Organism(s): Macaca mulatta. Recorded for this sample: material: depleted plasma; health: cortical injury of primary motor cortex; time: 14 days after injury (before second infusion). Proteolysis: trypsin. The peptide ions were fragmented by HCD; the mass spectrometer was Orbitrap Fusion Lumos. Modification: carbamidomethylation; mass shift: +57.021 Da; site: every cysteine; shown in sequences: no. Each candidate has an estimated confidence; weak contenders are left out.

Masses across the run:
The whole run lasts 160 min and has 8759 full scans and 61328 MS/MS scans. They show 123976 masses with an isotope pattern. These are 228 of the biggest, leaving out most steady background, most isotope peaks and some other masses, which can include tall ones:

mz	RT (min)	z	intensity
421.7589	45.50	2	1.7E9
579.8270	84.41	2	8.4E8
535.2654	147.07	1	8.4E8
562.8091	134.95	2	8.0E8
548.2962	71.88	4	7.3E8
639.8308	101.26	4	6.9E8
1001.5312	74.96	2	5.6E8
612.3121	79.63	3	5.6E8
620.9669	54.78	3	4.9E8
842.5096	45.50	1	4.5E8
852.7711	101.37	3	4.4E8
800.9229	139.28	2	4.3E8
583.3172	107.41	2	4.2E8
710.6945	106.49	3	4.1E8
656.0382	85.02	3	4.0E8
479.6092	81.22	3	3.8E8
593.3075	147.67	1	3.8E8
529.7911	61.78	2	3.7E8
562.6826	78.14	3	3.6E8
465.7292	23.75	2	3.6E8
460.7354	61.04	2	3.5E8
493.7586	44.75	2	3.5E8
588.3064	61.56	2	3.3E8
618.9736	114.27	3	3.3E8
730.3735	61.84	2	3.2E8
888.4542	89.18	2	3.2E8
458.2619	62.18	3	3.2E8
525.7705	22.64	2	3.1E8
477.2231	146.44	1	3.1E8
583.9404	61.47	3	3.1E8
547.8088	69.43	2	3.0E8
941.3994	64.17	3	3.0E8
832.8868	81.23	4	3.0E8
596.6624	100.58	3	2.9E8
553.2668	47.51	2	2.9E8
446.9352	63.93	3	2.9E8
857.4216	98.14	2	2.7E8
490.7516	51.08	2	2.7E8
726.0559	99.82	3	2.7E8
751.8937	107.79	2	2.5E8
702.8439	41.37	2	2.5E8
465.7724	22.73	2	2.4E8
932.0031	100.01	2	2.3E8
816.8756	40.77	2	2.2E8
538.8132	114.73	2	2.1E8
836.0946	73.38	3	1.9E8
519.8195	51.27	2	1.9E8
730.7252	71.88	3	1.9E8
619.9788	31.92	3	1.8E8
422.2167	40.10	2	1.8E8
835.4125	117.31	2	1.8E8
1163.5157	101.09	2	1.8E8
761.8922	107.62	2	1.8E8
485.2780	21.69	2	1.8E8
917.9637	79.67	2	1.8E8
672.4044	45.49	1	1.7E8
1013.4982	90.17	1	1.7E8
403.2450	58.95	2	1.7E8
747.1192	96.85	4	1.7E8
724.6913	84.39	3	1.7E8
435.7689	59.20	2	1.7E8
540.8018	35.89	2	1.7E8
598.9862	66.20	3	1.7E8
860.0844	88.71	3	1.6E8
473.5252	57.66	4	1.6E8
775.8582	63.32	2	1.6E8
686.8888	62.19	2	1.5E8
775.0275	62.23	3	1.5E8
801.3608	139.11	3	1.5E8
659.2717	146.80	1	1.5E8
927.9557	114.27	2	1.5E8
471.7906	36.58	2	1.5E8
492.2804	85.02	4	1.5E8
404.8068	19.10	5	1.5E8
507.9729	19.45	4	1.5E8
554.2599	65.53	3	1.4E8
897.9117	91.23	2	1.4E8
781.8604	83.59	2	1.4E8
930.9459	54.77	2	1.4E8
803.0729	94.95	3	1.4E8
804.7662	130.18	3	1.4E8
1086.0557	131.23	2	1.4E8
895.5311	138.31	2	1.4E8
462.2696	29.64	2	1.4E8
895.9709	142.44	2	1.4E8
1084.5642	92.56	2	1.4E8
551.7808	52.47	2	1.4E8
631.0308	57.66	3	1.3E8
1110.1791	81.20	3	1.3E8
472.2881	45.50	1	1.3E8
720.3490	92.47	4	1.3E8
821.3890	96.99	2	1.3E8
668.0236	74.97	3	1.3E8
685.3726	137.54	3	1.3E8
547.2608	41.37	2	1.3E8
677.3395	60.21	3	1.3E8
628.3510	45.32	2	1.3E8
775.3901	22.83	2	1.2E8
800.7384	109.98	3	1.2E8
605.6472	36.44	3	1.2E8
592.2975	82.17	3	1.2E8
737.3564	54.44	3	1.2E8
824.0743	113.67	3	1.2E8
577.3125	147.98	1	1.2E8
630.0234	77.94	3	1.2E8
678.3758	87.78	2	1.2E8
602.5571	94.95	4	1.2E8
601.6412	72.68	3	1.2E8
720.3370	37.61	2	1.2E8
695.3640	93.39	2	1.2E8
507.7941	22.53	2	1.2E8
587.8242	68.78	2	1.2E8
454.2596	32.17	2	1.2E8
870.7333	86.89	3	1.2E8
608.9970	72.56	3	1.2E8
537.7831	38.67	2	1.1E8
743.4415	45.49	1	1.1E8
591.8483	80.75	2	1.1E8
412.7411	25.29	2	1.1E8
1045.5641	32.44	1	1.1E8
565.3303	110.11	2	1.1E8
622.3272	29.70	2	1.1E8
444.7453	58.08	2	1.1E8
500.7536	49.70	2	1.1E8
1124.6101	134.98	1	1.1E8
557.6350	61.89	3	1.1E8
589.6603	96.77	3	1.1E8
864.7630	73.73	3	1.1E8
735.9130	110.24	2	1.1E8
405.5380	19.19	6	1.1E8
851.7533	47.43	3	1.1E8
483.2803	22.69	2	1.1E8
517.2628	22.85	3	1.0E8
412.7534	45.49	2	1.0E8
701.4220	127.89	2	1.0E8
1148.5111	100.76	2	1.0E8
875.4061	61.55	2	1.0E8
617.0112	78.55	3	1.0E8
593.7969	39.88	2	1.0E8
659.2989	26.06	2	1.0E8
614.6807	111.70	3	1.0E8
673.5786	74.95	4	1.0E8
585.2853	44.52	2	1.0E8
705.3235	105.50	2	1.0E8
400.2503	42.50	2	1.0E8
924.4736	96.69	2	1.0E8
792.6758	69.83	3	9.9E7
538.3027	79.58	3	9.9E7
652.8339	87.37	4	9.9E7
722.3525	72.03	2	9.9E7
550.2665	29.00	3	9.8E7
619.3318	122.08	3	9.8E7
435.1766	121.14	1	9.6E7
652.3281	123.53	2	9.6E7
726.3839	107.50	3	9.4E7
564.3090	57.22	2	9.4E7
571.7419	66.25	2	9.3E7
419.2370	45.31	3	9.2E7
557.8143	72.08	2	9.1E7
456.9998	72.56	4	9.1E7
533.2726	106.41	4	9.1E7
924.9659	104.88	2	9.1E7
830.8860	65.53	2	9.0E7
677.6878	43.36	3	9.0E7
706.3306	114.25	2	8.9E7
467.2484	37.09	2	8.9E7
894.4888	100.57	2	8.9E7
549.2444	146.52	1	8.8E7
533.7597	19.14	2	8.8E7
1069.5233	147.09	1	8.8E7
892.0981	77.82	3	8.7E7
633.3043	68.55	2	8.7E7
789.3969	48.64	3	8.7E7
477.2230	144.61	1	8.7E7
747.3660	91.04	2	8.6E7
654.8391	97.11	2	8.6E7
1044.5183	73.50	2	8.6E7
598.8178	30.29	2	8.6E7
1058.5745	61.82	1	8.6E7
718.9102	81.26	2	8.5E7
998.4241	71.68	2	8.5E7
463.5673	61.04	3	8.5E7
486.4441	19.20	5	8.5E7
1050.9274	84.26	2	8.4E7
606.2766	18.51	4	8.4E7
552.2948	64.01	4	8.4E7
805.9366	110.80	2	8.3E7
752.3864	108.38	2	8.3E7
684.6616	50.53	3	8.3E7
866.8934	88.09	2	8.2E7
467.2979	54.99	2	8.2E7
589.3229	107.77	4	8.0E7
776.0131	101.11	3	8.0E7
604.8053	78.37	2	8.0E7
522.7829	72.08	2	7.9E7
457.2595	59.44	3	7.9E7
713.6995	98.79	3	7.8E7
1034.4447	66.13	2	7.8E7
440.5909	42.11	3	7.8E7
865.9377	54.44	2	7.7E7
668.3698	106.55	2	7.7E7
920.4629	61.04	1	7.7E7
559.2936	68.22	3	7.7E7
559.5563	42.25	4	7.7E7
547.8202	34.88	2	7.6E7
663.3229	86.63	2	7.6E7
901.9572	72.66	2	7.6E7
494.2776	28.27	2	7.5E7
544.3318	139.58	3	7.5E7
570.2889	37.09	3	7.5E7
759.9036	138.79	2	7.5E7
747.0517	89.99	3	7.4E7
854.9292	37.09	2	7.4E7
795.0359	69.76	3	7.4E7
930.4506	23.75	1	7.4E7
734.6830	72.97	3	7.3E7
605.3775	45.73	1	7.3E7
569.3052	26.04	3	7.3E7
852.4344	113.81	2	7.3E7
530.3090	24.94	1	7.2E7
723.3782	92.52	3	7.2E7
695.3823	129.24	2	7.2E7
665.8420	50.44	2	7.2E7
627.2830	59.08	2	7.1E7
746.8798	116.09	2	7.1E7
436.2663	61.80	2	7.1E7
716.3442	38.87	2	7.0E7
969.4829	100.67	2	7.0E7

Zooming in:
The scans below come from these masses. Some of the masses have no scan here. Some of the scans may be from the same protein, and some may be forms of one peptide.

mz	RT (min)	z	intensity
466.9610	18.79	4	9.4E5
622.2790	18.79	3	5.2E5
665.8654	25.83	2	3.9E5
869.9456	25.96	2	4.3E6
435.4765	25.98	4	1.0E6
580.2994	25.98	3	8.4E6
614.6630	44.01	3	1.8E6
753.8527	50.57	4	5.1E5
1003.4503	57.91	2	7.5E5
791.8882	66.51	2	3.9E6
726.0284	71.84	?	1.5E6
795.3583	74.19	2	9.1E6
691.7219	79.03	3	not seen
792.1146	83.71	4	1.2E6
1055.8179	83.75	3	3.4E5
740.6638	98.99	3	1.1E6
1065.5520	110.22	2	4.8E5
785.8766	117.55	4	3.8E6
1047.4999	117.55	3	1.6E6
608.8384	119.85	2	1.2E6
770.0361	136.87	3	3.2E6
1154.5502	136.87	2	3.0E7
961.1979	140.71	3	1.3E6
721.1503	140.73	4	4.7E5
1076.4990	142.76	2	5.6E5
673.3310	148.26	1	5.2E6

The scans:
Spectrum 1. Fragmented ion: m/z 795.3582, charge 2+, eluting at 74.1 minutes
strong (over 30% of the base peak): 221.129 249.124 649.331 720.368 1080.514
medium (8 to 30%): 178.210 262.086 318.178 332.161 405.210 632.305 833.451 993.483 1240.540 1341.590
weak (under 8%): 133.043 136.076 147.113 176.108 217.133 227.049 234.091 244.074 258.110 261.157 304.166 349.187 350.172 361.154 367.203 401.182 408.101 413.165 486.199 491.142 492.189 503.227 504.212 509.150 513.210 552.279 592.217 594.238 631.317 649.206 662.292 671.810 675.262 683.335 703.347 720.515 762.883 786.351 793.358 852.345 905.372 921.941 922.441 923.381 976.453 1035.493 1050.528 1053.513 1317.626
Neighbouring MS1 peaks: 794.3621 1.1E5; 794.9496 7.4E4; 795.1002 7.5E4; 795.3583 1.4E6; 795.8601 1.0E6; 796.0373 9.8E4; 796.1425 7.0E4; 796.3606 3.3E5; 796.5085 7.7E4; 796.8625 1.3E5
Suggested sequence: TFTCSCLAPFSGNK
Assignment confidence: 99%
Close rivals: none close
Annotation: y1 = 147.113, y2 = 261.157, y3 = 318.178, y4 = 405.210, y5 = 552.279, y6 = 649.331, y7 = 720.368, y8 = 833.451, y9 = 993.483, y10 = 1080.514, y11 = 1240.540, y12 = 1341.590, b2 = 249.124, b3 = 350.172, y6-18 = 631.317, y6-17 = 632.305, y7-17 = 703.347, y9-17 = 976.453, y12-18^2+ = 662.292, b3-18 = 332.161, b4-18 = 492.189, b7-18 = 852.345, b8-18 = 923.381, a2 = 221.129, parent-18^2+ = 786.351, internal TC-28 = 234.091, internal TC-18 = 244.074, internal TC = 262.086, internal SCL = 361.154, internal CSC = 408.101, internal PFSGN = 503.227, internal TCSC = 509.150, Imm-C(cam) = 133.043

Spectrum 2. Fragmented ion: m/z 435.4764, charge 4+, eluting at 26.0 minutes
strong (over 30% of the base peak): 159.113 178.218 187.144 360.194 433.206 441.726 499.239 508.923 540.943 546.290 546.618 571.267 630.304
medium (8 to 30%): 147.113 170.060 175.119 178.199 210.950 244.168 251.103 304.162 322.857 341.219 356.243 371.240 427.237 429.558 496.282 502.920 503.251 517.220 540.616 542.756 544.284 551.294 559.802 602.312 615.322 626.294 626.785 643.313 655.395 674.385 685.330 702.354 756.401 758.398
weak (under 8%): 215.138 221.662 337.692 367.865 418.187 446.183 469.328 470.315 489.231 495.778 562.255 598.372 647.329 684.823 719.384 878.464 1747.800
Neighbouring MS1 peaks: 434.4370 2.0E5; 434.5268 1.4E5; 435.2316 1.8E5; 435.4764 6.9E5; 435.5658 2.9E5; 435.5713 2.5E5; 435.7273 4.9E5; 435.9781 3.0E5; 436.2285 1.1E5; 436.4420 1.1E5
Suggested sequence: TLRVQGSDYSATRER
Assignment confidence: 99%
Close rivals: none close
Annotation: y1 = 175.119, y2 = 304.162, y6 = 719.384, y6^2+ = 360.194, y7^2+ = 441.726, y8^2+ = 499.239, y9^2+ = 542.756, y10^2+ = 571.267, y13^3+ = 508.923, y14^3+ = 546.618, b2 = 215.138, b3 = 371.240, b4 = 470.315, b5 = 598.372, b6 = 655.395, y4-17 = 544.284, y5-17 = 615.322, y6-17 = 702.354, y11-18^2+ = 626.294, y11-17^2+ = 626.785, a2 = 187.144, internal YS = 251.103
Probable co-eluting peptide: CREALKLEER (3+), giving y3 = 433.206, b3 = 446.183, b4 = 517.220, y4 = 546.290, b5 = 630.304, y5 = 674.385, b6 = 758.398

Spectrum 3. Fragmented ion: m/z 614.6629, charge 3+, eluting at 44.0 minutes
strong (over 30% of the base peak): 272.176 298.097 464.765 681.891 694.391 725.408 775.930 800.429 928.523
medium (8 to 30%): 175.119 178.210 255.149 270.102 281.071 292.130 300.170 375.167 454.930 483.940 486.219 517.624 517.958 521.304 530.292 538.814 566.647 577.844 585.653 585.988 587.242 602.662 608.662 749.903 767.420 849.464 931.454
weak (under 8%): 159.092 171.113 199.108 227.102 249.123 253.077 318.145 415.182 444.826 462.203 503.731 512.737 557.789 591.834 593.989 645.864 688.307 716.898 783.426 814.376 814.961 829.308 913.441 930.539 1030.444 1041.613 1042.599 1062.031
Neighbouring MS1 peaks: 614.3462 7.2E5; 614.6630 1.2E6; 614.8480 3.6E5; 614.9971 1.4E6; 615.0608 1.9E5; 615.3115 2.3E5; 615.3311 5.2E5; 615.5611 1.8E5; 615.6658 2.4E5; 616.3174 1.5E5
Suggested sequence: SGFTSHALQLNNRQIR
Assignment confidence: 40%
Close rivals: other, 60%
Annotation: y1 = 175.119, y8^2+ = 521.304, y9^2+ = 577.844, y11^2+ = 681.891, y12^2+ = 725.408, y13^2+ = 775.930, y13^3+ = 517.624, y14^2+ = 849.464, y14^3+ = 566.647, y15^3+ = 585.653, b3 = 292.130, b7 = 688.307, y6-17 = 783.426, y12-17^2+ = 716.898, y13-17^2+ = 767.420, b4-18 = 375.167, b5-18 = 462.203, parent-18^3+ = 608.662, y13^3+ iso1 = 517.958, y15^3+ iso1 = 585.988

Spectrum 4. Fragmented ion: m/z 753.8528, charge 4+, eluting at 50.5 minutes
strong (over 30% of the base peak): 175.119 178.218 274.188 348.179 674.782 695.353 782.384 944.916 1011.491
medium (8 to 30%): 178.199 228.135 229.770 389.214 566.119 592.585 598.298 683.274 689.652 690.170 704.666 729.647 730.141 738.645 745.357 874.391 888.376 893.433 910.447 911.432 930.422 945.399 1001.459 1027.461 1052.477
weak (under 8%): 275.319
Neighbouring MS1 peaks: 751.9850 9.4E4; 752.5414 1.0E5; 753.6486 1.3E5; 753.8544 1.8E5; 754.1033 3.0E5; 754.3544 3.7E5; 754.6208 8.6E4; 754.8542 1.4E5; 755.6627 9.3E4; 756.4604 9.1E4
Suggested sequence: VQNTCKDNPCGRGQCLITQSPPYYR
Assignment confidence: 90%
Close rivals: none close
Annotation: y1 = 175.119, y4 = 598.298, y5 = 695.353, y5^2+ = 348.179, y6 = 782.384, y7 = 910.447, y8 = 1011.491, b2 = 228.135, b15^2+ = 888.376, b15^3+ = 592.585, b16^2+ = 944.916, b17^2+ = 1001.459

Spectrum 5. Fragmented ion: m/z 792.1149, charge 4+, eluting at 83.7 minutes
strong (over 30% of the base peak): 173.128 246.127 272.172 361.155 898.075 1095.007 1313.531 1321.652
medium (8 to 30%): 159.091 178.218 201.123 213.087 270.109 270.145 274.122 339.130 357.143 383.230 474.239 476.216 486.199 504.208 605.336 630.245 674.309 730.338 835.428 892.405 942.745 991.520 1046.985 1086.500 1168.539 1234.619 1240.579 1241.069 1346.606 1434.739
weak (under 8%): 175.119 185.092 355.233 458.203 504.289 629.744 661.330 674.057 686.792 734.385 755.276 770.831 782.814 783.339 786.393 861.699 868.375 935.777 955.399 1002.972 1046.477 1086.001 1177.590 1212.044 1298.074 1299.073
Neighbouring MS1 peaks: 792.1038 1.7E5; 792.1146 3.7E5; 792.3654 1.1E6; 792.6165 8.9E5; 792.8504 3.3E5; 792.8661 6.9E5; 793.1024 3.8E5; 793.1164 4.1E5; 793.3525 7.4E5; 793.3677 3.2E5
Suggested sequence: TVCLPDGSFPSGSECHISGWGVTETGKGSR
Assignment confidence: 99%
Close rivals: none close
Annotation: y1 = 175.119, y5 = 504.289, y6 = 605.336, y7 = 734.385, y8 = 835.428, y10 = 991.520, y11 = 1177.590, y12 = 1234.619, y13 = 1321.652, y13^2+ = 661.330, y14 = 1434.739, y15^2+ = 786.393, y19^2+ = 1002.972, y20^2+ = 1046.477, y21^2+ = 1095.007, y21^3+ = 730.338, y22^2+ = 1168.539, y23^2+ = 1212.044, y24^2+ = 1240.579, y25^2+ = 1298.074, y26^2+ = 1346.606, y26^3+ = 898.075, y27^3+ = 935.777, b2 = 201.123, b3 = 361.155, b4 = 474.239, y21-18^2+ = 1086.001, y21-17^2+ = 1086.500, a2 = 173.128, internal PS = 185.092, internal PD = 213.087, internal CL-28 = 246.127, internal PDG = 270.109, internal CL = 274.122, internal PDGS = 357.143, internal CLPD = 486.199, internal PDGSF = 504.208, Imm-W = 159.091, y20^2+ iso1 = 1046.985

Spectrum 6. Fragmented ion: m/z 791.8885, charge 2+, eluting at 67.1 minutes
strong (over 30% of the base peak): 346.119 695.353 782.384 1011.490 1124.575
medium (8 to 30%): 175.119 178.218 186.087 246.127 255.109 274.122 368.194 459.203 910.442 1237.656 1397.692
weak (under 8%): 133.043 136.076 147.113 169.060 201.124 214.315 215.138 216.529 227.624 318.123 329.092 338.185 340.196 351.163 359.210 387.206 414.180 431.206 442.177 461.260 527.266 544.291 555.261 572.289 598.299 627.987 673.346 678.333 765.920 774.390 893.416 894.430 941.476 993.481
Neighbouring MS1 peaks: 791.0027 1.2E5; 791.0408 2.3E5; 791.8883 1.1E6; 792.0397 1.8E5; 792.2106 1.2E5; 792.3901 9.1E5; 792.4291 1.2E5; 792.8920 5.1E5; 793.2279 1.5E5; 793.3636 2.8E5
Relative to scan 4, the neutral mass is about 1429.62 Da lighter. The peaks in common include scan 4's y1, y4, y5, y6, y7 and y8.
Suggested sequence: GQCLITQSPPYYR
Assignment confidence: 99%
Close rivals: none close
Annotation: y1 = 175.119, y2 = 338.185, y4 = 598.299, y5 = 695.353, y6 = 782.384, y7 = 910.442, y8 = 1011.490, y9 = 1124.575, y10 = 1237.656, y11 = 1397.692, b2 = 186.087, b3 = 346.119, b4 = 459.203, b5 = 572.289, y7-17 = 893.416, y8-18 = 993.481, b2-17 = 169.060, b3-17 = 329.092, b4-17 = 442.177, b5-17 = 555.261, a3 = 318.123, a4 = 431.206, a5 = 544.291, internal IT = 215.138, internal CL-28 = 246.127, internal CL = 274.122, internal CLI = 387.206, Imm-C(cam) = 133.043, Imm-Y = 136.076

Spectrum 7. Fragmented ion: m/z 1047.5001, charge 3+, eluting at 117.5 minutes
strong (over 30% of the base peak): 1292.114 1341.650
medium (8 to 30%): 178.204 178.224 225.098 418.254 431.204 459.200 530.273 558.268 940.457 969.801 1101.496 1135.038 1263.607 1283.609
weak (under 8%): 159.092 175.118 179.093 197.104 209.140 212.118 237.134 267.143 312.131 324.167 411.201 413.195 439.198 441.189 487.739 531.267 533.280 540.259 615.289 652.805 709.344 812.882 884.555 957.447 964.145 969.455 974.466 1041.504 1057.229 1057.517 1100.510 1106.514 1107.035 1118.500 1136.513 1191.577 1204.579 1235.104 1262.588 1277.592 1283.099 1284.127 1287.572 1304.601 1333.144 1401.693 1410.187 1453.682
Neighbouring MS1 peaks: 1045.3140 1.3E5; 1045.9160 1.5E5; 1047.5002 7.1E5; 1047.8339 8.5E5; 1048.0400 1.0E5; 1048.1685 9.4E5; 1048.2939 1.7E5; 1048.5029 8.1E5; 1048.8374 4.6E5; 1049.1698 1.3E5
Suggested sequence: FSSHVGGSLGQFYQEVLWGSPAASDDSRR
Assignment confidence: 99%
Close rivals: none close
Annotation: y1 = 175.118, y3 = 418.254, y4 = 533.280, y4^2+ = 267.143, y9 = 974.466, y9^2+ = 487.739, y12 = 1304.601, y12^2+ = 652.805, y13^2+ = 709.344, y19^2+ = 1106.514, y20^2+ = 1135.038, y21^2+ = 1191.577, y22^2+ = 1235.104, y23^2+ = 1263.607, y24^2+ = 1292.114, y25^2+ = 1341.650, y26^2+ = 1410.187, y26^3+ = 940.457, y27^2+ = 1453.682, b4 = 459.200, b5 = 558.268, b6 = 615.289, b11 = 1057.517, b12 = 1204.579, b15^2+ = 812.882, y9-17 = 957.447, y11-18 = 1100.510, y11-17 = 1101.496, y12-17 = 1287.572, y24-18^2+ = 1283.099, y24-17^2+ = 1283.609, y25-17^2+ = 1333.144, b4-18 = 441.189, b5-18 = 540.259, a4 = 431.204, a5 = 530.273, parent-18^3+ = 1041.504, internal SH-28 = 197.104, internal HV-28 = 209.140, internal SH = 225.098, internal HV = 237.134, internal SSH = 312.131, internal SHV = 324.167, internal SSHV = 411.201, internal QFY = 439.198, Imm-W = 159.092

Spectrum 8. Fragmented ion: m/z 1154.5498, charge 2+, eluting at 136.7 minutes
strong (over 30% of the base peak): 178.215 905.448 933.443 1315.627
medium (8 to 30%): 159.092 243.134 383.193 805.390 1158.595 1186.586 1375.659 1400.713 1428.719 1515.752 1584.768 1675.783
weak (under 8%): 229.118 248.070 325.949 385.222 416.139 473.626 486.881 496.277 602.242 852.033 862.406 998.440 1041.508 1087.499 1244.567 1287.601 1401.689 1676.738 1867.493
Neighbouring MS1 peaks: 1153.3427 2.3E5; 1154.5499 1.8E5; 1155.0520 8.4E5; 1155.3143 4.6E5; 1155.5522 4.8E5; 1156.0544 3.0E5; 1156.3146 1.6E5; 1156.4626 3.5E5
Suggested sequence: RLDYQEGAPGVEISCWSVEL
Assignment confidence: 99%
Close rivals: none close
Annotation: y12 = 1375.659, b3 = 385.222, b6 = 805.390, b7 = 862.406, b8 = 933.443, b10 = 1087.499, b11 = 1186.586, b12 = 1315.627, b13 = 1428.719, b14 = 1515.752, b15 = 1675.783, y2-18 = 243.134, a8 = 905.448, a11 = 1158.595, a13 = 1400.713, internal LD = 229.118, internal SC = 248.070, internal PGVE = 383.193, internal PGVEI = 496.277, Imm-W = 159.092

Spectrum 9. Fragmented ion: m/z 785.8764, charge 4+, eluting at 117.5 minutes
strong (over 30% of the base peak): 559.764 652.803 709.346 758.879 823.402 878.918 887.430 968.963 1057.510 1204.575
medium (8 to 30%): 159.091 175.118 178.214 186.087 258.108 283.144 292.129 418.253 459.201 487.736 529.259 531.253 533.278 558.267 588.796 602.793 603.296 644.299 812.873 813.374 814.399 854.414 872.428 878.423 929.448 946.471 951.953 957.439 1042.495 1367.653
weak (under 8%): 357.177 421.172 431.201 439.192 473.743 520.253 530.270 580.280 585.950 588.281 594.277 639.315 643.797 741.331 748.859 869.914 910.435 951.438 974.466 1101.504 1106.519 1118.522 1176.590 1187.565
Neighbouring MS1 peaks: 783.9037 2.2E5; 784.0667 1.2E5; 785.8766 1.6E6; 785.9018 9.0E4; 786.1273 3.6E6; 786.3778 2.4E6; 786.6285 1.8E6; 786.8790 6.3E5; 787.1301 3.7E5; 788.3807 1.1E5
Same neutral mass as scan 7, in a different charge state and at about the same time. Recurring here: that scan's y1, y3, y4, y9, y9^2+, y12^2+, y13^2+ and y19^2+.
Suggested sequence: FSSHVGGSLGQFYQEVLWGSPAASDDSRR
Assignment confidence: 99%
Close rivals: none close
Annotation: y1 = 175.118, y3 = 418.253, y4 = 533.278, y9 = 974.466, y9^2+ = 487.736, y10^2+ = 531.253, y11 = 1118.522, y11^2+ = 559.764, y12^2+ = 652.803, y13^2+ = 709.346, y14^2+ = 758.879, y15^2+ = 823.402, y16^2+ = 887.430, y17^2+ = 968.963, y18^2+ = 1042.495, y19^2+ = 1106.519, b4 = 459.201, b5 = 558.267, b9 = 872.428, b10 = 929.448, b11 = 1057.510, b11^2+ = 529.259, b12 = 1204.575, b12^2+ = 602.793, b13 = 1367.653, b15^2+ = 812.873, y9-17 = 957.439, y11-17 = 1101.504, y12-18^2+ = 643.797, y15-18^2+ = 814.399, y16-18^2+ = 878.423, y16-17^2+ = 878.918, b8-18 = 741.331, b9-18 = 854.414, b11-18^2+ = 520.253, b12-17^2+ = 594.277, b17-17^2+ = 910.435, a4 = 431.201, a5 = 530.270, internal GQ = 186.087, internal QE = 258.108, internal YQ = 292.129, internal QEV = 357.177, internal YQE = 421.172, Imm-W = 159.091, b12^2+ iso1 = 603.296, y12-18^2+ iso1 = 644.299, b15^2+ iso1 = 813.374

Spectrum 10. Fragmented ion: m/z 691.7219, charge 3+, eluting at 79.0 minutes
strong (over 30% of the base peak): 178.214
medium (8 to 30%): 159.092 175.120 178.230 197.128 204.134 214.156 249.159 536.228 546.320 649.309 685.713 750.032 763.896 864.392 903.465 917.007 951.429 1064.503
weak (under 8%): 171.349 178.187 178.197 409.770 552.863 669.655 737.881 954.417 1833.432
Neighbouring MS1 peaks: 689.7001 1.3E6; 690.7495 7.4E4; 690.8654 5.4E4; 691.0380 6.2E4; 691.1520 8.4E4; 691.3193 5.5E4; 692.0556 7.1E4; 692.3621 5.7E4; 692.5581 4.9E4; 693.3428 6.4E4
Suggested sequence: QLLDAKVKLISNTLCNSR
Assignment confidence: 90%
Close rivals: none close
Annotation: y1 = 175.120, y4 = 536.228, y5 = 649.309, y7 = 864.392, y8 = 951.429, y9 = 1064.503, b10-18^2+ = 552.863, a2 = 214.156, parent-18^3+ = 685.713

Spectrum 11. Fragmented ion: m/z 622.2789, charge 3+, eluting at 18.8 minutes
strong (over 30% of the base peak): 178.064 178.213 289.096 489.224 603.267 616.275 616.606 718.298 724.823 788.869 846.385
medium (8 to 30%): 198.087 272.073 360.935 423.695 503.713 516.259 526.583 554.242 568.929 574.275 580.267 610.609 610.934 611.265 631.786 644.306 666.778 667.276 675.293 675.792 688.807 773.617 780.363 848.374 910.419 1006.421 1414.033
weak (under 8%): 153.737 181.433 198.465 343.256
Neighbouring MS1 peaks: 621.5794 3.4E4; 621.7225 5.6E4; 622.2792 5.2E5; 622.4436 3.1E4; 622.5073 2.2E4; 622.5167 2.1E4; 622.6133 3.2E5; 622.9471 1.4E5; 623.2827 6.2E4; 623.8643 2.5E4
Suggested sequence: CQKVQNTCKDNPCGR
Assignment confidence: 99%
Close rivals: none close
Annotation: y4 = 489.224, y5 = 603.267, y6 = 718.298, y7 = 846.385, y7^2+ = 423.695, y8 = 1006.421, y8^2+ = 503.713, y9^2+ = 554.242, y10^2+ = 611.265, y11^2+ = 675.293, y12^2+ = 724.823, y13^2+ = 788.869, b2 = 289.096, b4 = 516.259, b9^2+ = 574.275, b10^2+ = 631.786, b11^2+ = 688.807, y11-17^2+ = 666.778, y13-17^2+ = 780.363, b2-17 = 272.073, parent-18^3+ = 616.275, parent-17^3+ = 616.606, y11^2+ iso1 = 675.792

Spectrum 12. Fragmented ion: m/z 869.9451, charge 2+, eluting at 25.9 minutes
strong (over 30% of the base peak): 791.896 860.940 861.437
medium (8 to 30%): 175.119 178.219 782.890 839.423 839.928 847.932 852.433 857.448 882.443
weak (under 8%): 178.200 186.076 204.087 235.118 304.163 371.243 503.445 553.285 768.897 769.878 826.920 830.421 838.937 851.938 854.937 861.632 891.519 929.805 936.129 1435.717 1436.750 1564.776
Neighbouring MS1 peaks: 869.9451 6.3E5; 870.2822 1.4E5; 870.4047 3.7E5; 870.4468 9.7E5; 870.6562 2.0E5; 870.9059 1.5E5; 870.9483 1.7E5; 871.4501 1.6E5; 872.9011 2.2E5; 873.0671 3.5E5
The same neutral mass as scan 2, at another charge and at about the same time. Recurring here: that scan's b3, y1 and y2.
Suggested sequence: TLRVQGSDYSATRER
Assignment confidence: 90%
Close rivals: none close
Annotation: y1 = 175.119, y2 = 304.163, y7 = 882.443, b3 = 371.243, b8 = 857.448, b13 = 1435.717, b14 = 1564.776, b14^2+ = 782.890, parent-18^2+ = 860.940, parent-17^2+ = 861.437

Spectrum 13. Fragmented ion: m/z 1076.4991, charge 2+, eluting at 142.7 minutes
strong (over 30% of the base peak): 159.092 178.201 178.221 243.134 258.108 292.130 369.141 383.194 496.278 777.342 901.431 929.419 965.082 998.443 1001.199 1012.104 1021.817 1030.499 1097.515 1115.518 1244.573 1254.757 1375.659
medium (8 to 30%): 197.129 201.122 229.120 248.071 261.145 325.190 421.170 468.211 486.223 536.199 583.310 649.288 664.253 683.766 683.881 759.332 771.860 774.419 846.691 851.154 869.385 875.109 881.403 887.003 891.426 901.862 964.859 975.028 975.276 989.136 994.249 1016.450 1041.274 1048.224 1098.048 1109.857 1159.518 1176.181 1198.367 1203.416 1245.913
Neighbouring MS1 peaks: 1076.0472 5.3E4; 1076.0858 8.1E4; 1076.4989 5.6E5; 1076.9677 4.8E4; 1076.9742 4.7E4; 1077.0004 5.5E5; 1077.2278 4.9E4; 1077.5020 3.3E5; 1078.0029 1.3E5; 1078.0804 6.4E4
Compared with scan 8, the neutral mass is about 156.10 Da lighter. The peaks in common include that scan's y12. Shifted by that mass: that scan's b3 to 229.120 (b2 here), b6 to 649.288 (b5 here), b8 to 777.342 (b7 here), b11 to 1030.499 (b10 here), b12 to 1159.518 (b11 here).
Suggested sequence: LDYQEGAPGVEISCWSVEL
Assignment confidence: 90%
Close rivals: none close
Annotation: y2 = 261.145, y12 = 1375.659, b2 = 229.120, b5 = 649.288, b7 = 777.342, b10 = 1030.499, b11 = 1159.518, y2-18 = 243.134, b7-18 = 759.332, a2 = 201.122, internal EGA = 258.108, internal APGV = 325.190, internal PGVE = 383.194, internal YQE = 421.170, internal PGVEI = 496.278, internal DYQE = 536.199, internal PGVEIS = 583.310, Imm-W = 159.092

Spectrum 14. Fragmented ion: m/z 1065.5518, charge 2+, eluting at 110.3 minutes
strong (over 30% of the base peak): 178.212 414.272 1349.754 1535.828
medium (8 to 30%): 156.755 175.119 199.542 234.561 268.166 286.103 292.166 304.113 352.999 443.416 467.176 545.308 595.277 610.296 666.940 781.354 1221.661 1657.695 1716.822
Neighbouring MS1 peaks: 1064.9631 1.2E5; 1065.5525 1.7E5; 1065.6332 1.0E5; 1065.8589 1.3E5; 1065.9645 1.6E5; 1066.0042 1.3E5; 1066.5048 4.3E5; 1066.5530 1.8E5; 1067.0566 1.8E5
Suggested sequence: SSEYKWKETLFSVMPGLK
Assignment confidence: 90%
Close rivals: none close
Annotation: y4 = 414.272, y5 = 545.308, y11 = 1221.661, y12 = 1349.754, y13 = 1535.828, b3 = 304.113, b4 = 467.176, b5 = 595.277, b6 = 781.354, b14 = 1716.822, b3-18 = 286.103, internal PGL = 268.166, internal YK = 292.166

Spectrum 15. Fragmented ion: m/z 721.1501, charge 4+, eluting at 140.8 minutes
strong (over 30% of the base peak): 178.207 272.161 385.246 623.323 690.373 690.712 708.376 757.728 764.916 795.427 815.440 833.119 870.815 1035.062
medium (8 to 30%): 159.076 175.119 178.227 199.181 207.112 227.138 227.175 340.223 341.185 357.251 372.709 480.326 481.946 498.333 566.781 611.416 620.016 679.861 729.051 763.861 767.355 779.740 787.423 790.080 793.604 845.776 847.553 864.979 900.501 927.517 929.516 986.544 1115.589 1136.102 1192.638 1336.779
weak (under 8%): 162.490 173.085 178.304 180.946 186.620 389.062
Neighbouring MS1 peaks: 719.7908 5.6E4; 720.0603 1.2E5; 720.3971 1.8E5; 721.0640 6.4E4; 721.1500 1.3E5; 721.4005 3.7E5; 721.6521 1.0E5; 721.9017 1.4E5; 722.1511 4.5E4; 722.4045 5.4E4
Suggested sequence: TGLLLLSDPDKVTIGLLSWDGRGEGLR
Assignment confidence: 99%
Close rivals: none close
Annotation: y1 = 175.119, y7^2+ = 372.709, y10^2+ = 566.781, y11^2+ = 623.323, y12^2+ = 679.861, y13^2+ = 708.376, y14^2+ = 764.916, y15^2+ = 815.440, y16^2+ = 864.979, y18^2+ = 986.544, y19^2+ = 1035.062, y19^3+ = 690.373, y21^2+ = 1136.102, y21^3+ = 757.728, y22^2+ = 1192.638, y22^3+ = 795.427, y23^3+ = 833.119, y24^3+ = 870.815, y26^3+ = 927.517, b2 = 159.076, b3 = 272.161, b4 = 385.246, b5 = 498.333, b6 = 611.416, b5-18 = 480.326, a4 = 357.251, internal LL-28 = 199.181, internal LL = 227.175, internal PDK = 341.185, y19^3+ iso1 = 690.712

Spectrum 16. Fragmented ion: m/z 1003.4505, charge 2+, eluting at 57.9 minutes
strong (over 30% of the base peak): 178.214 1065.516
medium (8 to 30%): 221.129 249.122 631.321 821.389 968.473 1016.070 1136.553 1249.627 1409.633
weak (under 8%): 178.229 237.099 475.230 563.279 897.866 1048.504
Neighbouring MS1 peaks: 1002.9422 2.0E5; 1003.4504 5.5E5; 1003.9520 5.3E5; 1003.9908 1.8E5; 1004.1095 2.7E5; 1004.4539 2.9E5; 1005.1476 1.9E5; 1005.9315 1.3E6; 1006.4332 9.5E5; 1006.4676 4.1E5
Relative to scan 1, the neutral mass is about 416.18 Da heavier. Recurring here: scan 1's b2. Moved by the same mass: that scan's y4 to 821.389 (y7 here), y5 to 968.473 (y8 here), y6 to 1065.516 (y9 here), y7 to 1136.553 (y10 here), y8 to 1249.627 (y11 here).
Suggested sequence: TFTCSCLAPFSGNKCQK
Assignment confidence: 90%
Close rivals: none close
Annotation: y7 = 821.389, y8 = 968.473, y9 = 1065.516, y10 = 1136.553, y11 = 1249.627, b2 = 249.122, y9-17 = 1048.504, a2 = 221.129, internal PFSGNK = 631.321

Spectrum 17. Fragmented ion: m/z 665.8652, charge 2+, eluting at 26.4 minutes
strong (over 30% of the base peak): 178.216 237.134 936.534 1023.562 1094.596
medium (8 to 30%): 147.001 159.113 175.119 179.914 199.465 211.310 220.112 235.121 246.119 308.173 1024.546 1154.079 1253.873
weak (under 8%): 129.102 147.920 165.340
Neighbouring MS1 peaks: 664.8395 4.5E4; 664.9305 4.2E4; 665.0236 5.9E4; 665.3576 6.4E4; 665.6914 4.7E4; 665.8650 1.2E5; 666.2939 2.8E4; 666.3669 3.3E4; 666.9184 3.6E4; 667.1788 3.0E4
Suggested sequence: VHASPEHVVVTR
Assignment confidence: 90%
Close rivals: none close
Annotation: y1 = 175.119, y8 = 936.534, y9 = 1023.562, y10 = 1094.596, b2 = 237.134, b3 = 308.173

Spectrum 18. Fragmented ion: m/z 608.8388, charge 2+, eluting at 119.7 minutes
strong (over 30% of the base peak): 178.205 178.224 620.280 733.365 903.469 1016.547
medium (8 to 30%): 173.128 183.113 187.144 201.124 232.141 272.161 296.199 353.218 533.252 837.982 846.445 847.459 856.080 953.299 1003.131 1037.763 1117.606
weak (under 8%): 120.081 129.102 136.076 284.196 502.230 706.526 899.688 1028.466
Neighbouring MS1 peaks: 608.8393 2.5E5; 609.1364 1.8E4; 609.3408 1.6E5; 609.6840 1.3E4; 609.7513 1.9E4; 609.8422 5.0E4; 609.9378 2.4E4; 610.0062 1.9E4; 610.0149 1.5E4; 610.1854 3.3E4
Suggested sequence: VTIGLLSWDGR
Assignment confidence: 99%
Close rivals: none close
Annotation: y2 = 232.141, y4 = 533.252, y5 = 620.280, y6 = 733.365, y7 = 846.445, y8 = 903.469, y9 = 1016.547, y10 = 1117.606, b2 = 201.124, b2-18 = 183.113, b3-18 = 296.199, b4-18 = 353.218, a2 = 173.128, internal TIG = 272.161, internal IGL = 284.196, internal LSWD = 502.230

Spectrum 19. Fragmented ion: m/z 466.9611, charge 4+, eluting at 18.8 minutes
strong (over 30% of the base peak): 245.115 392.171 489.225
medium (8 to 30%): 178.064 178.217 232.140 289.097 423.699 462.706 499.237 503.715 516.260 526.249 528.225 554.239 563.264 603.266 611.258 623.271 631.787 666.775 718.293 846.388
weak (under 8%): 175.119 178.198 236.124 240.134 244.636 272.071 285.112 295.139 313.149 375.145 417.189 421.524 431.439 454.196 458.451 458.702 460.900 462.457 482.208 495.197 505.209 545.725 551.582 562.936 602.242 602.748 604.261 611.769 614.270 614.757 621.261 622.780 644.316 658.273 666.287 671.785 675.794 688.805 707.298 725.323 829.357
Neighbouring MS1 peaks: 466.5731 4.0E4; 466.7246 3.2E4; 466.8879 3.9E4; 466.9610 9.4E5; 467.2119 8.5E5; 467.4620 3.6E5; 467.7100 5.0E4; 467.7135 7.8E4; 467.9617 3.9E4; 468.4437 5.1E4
The same neutral mass as scan 11, in a different charge state and at about the same time. Recurring here: scan 11's y4, y5, y6, y7, y7^2+, y8^2+, y9^2+ and y10^2+.
Suggested sequence: CQKVQNTCKDNPCGR
Assignment confidence: 99%
Close rivals: none close
Annotation: y1 = 175.119, y2 = 232.140, y3 = 392.171, y4 = 489.225, y4^2+ = 245.115, y5 = 603.266, y6 = 718.293, y7 = 846.388, y7^2+ = 423.699, y8^2+ = 503.715, y9^2+ = 554.239, y10^2+ = 611.258, y13^3+ = 526.249, b2 = 289.097, b3 = 417.189, b4 = 516.260, b5 = 644.316, b10^2+ = 631.787, b10^3+ = 421.524, b11^2+ = 688.805, y3-17 = 375.145, y7-17 = 829.357, y8-17^2+ = 495.197, y9-17^2+ = 545.725, y10-17^2+ = 602.748, y11-18^2+ = 666.287, y11-17^2+ = 666.775, b2-17 = 272.071, b4-17 = 499.237, b10-18^2+ = 622.780, b10-17^2+ = 623.271, parent-18^4+ = 462.457, parent-17^4+ = 462.706, internal TCKD = 505.209

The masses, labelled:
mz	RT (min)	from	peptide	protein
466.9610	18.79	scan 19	CQKVQNTCKDNPCGR	HABP2
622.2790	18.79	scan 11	CQKVQNTCKDNPCGR	HABP2
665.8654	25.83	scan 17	VHASPEHVVVTR	Inter-alpha-trypsin inhibitor heavy chain 4 (G7ML30)
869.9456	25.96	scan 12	TLRVQGSDYSATRER	Inter-alpha-trypsin inhibitor heavy chain 4 (G7ML30)
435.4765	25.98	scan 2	TLRVQGSDYSATRER	Inter-alpha-trypsin inhibitor heavy chain 4 (G7ML30)
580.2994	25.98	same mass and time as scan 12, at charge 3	TLRVQGSDYSATRER	Inter-alpha-trypsin inhibitor heavy chain 4 (G7ML30)
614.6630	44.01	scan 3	SGFTSHALQLNNRQIR (only a guess)	-
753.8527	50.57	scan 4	VQNTCKDNPCGRGQCLITQSPPYYR	HABP2
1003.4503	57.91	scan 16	TFTCSCLAPFSGNKCQK	HABP2
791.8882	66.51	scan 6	GQCLITQSPPYYR	HABP2
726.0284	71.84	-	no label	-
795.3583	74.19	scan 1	TFTCSCLAPFSGNK	HABP2
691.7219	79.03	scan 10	QLLDAKVKLISNTLCNSR	HABP2
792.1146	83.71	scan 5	TVCLPDGSFPSGSECHISGWGVTETGKGSR	HABP2
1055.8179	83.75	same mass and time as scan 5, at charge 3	TVCLPDGSFPSGSECHISGWGVTETGKGSR	HABP2
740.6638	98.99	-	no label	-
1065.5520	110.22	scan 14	SSEYKWKETLFSVMPGLK	Inter-alpha-trypsin inhibitor heavy chain 4 (G7ML30)
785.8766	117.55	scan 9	FSSHVGGSLGQFYQEVLWGSPAASDDSRR	Inter-alpha-trypsin inhibitor heavy chain 4 (G7ML30)
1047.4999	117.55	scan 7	FSSHVGGSLGQFYQEVLWGSPAASDDSRR	Inter-alpha-trypsin inhibitor heavy chain 4 (G7ML30)
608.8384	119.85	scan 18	VTIGLLSWDGR	Inter-alpha-trypsin inhibitor heavy chain 4 (G7ML30)
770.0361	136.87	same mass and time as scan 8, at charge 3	RLDYQEGAPGVEISCWSVEL	Inter-alpha-trypsin inhibitor heavy chain 4 (G7ML30)
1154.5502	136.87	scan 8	RLDYQEGAPGVEISCWSVEL	Inter-alpha-trypsin inhibitor heavy chain 4 (G7ML30)
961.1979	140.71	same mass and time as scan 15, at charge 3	TGLLLLSDPDKVTIGLLSWDGRGEGLR	Inter-alpha-trypsin inhibitor heavy chain 4 (G7ML30)
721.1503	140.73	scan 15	TGLLLLSDPDKVTIGLLSWDGRGEGLR	Inter-alpha-trypsin inhibitor heavy chain 4 (G7ML30)
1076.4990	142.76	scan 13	LDYQEGAPGVEISCWSVEL	Inter-alpha-trypsin inhibitor heavy chain 4 (G7ML30)
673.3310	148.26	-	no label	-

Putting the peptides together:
- Scans 1, 4, 5, 6, 10, 11, 16 and 19: 7 peptides of Factor VII-activating protease (HABP2, F7DAC5). These scans cover residues 94-135 and 433-480 of its 560 residues.
- Scans 2, 7, 8, 9, 12, 13, 14, 15, 17 and 18: 8 peptides of Inter-alpha-trypsin inhibitor heavy chain 4 (EGK_11564, G7ML30). These scans cover residues 795-806, 810-827, 833-859 and 868-931 of its 931 residues.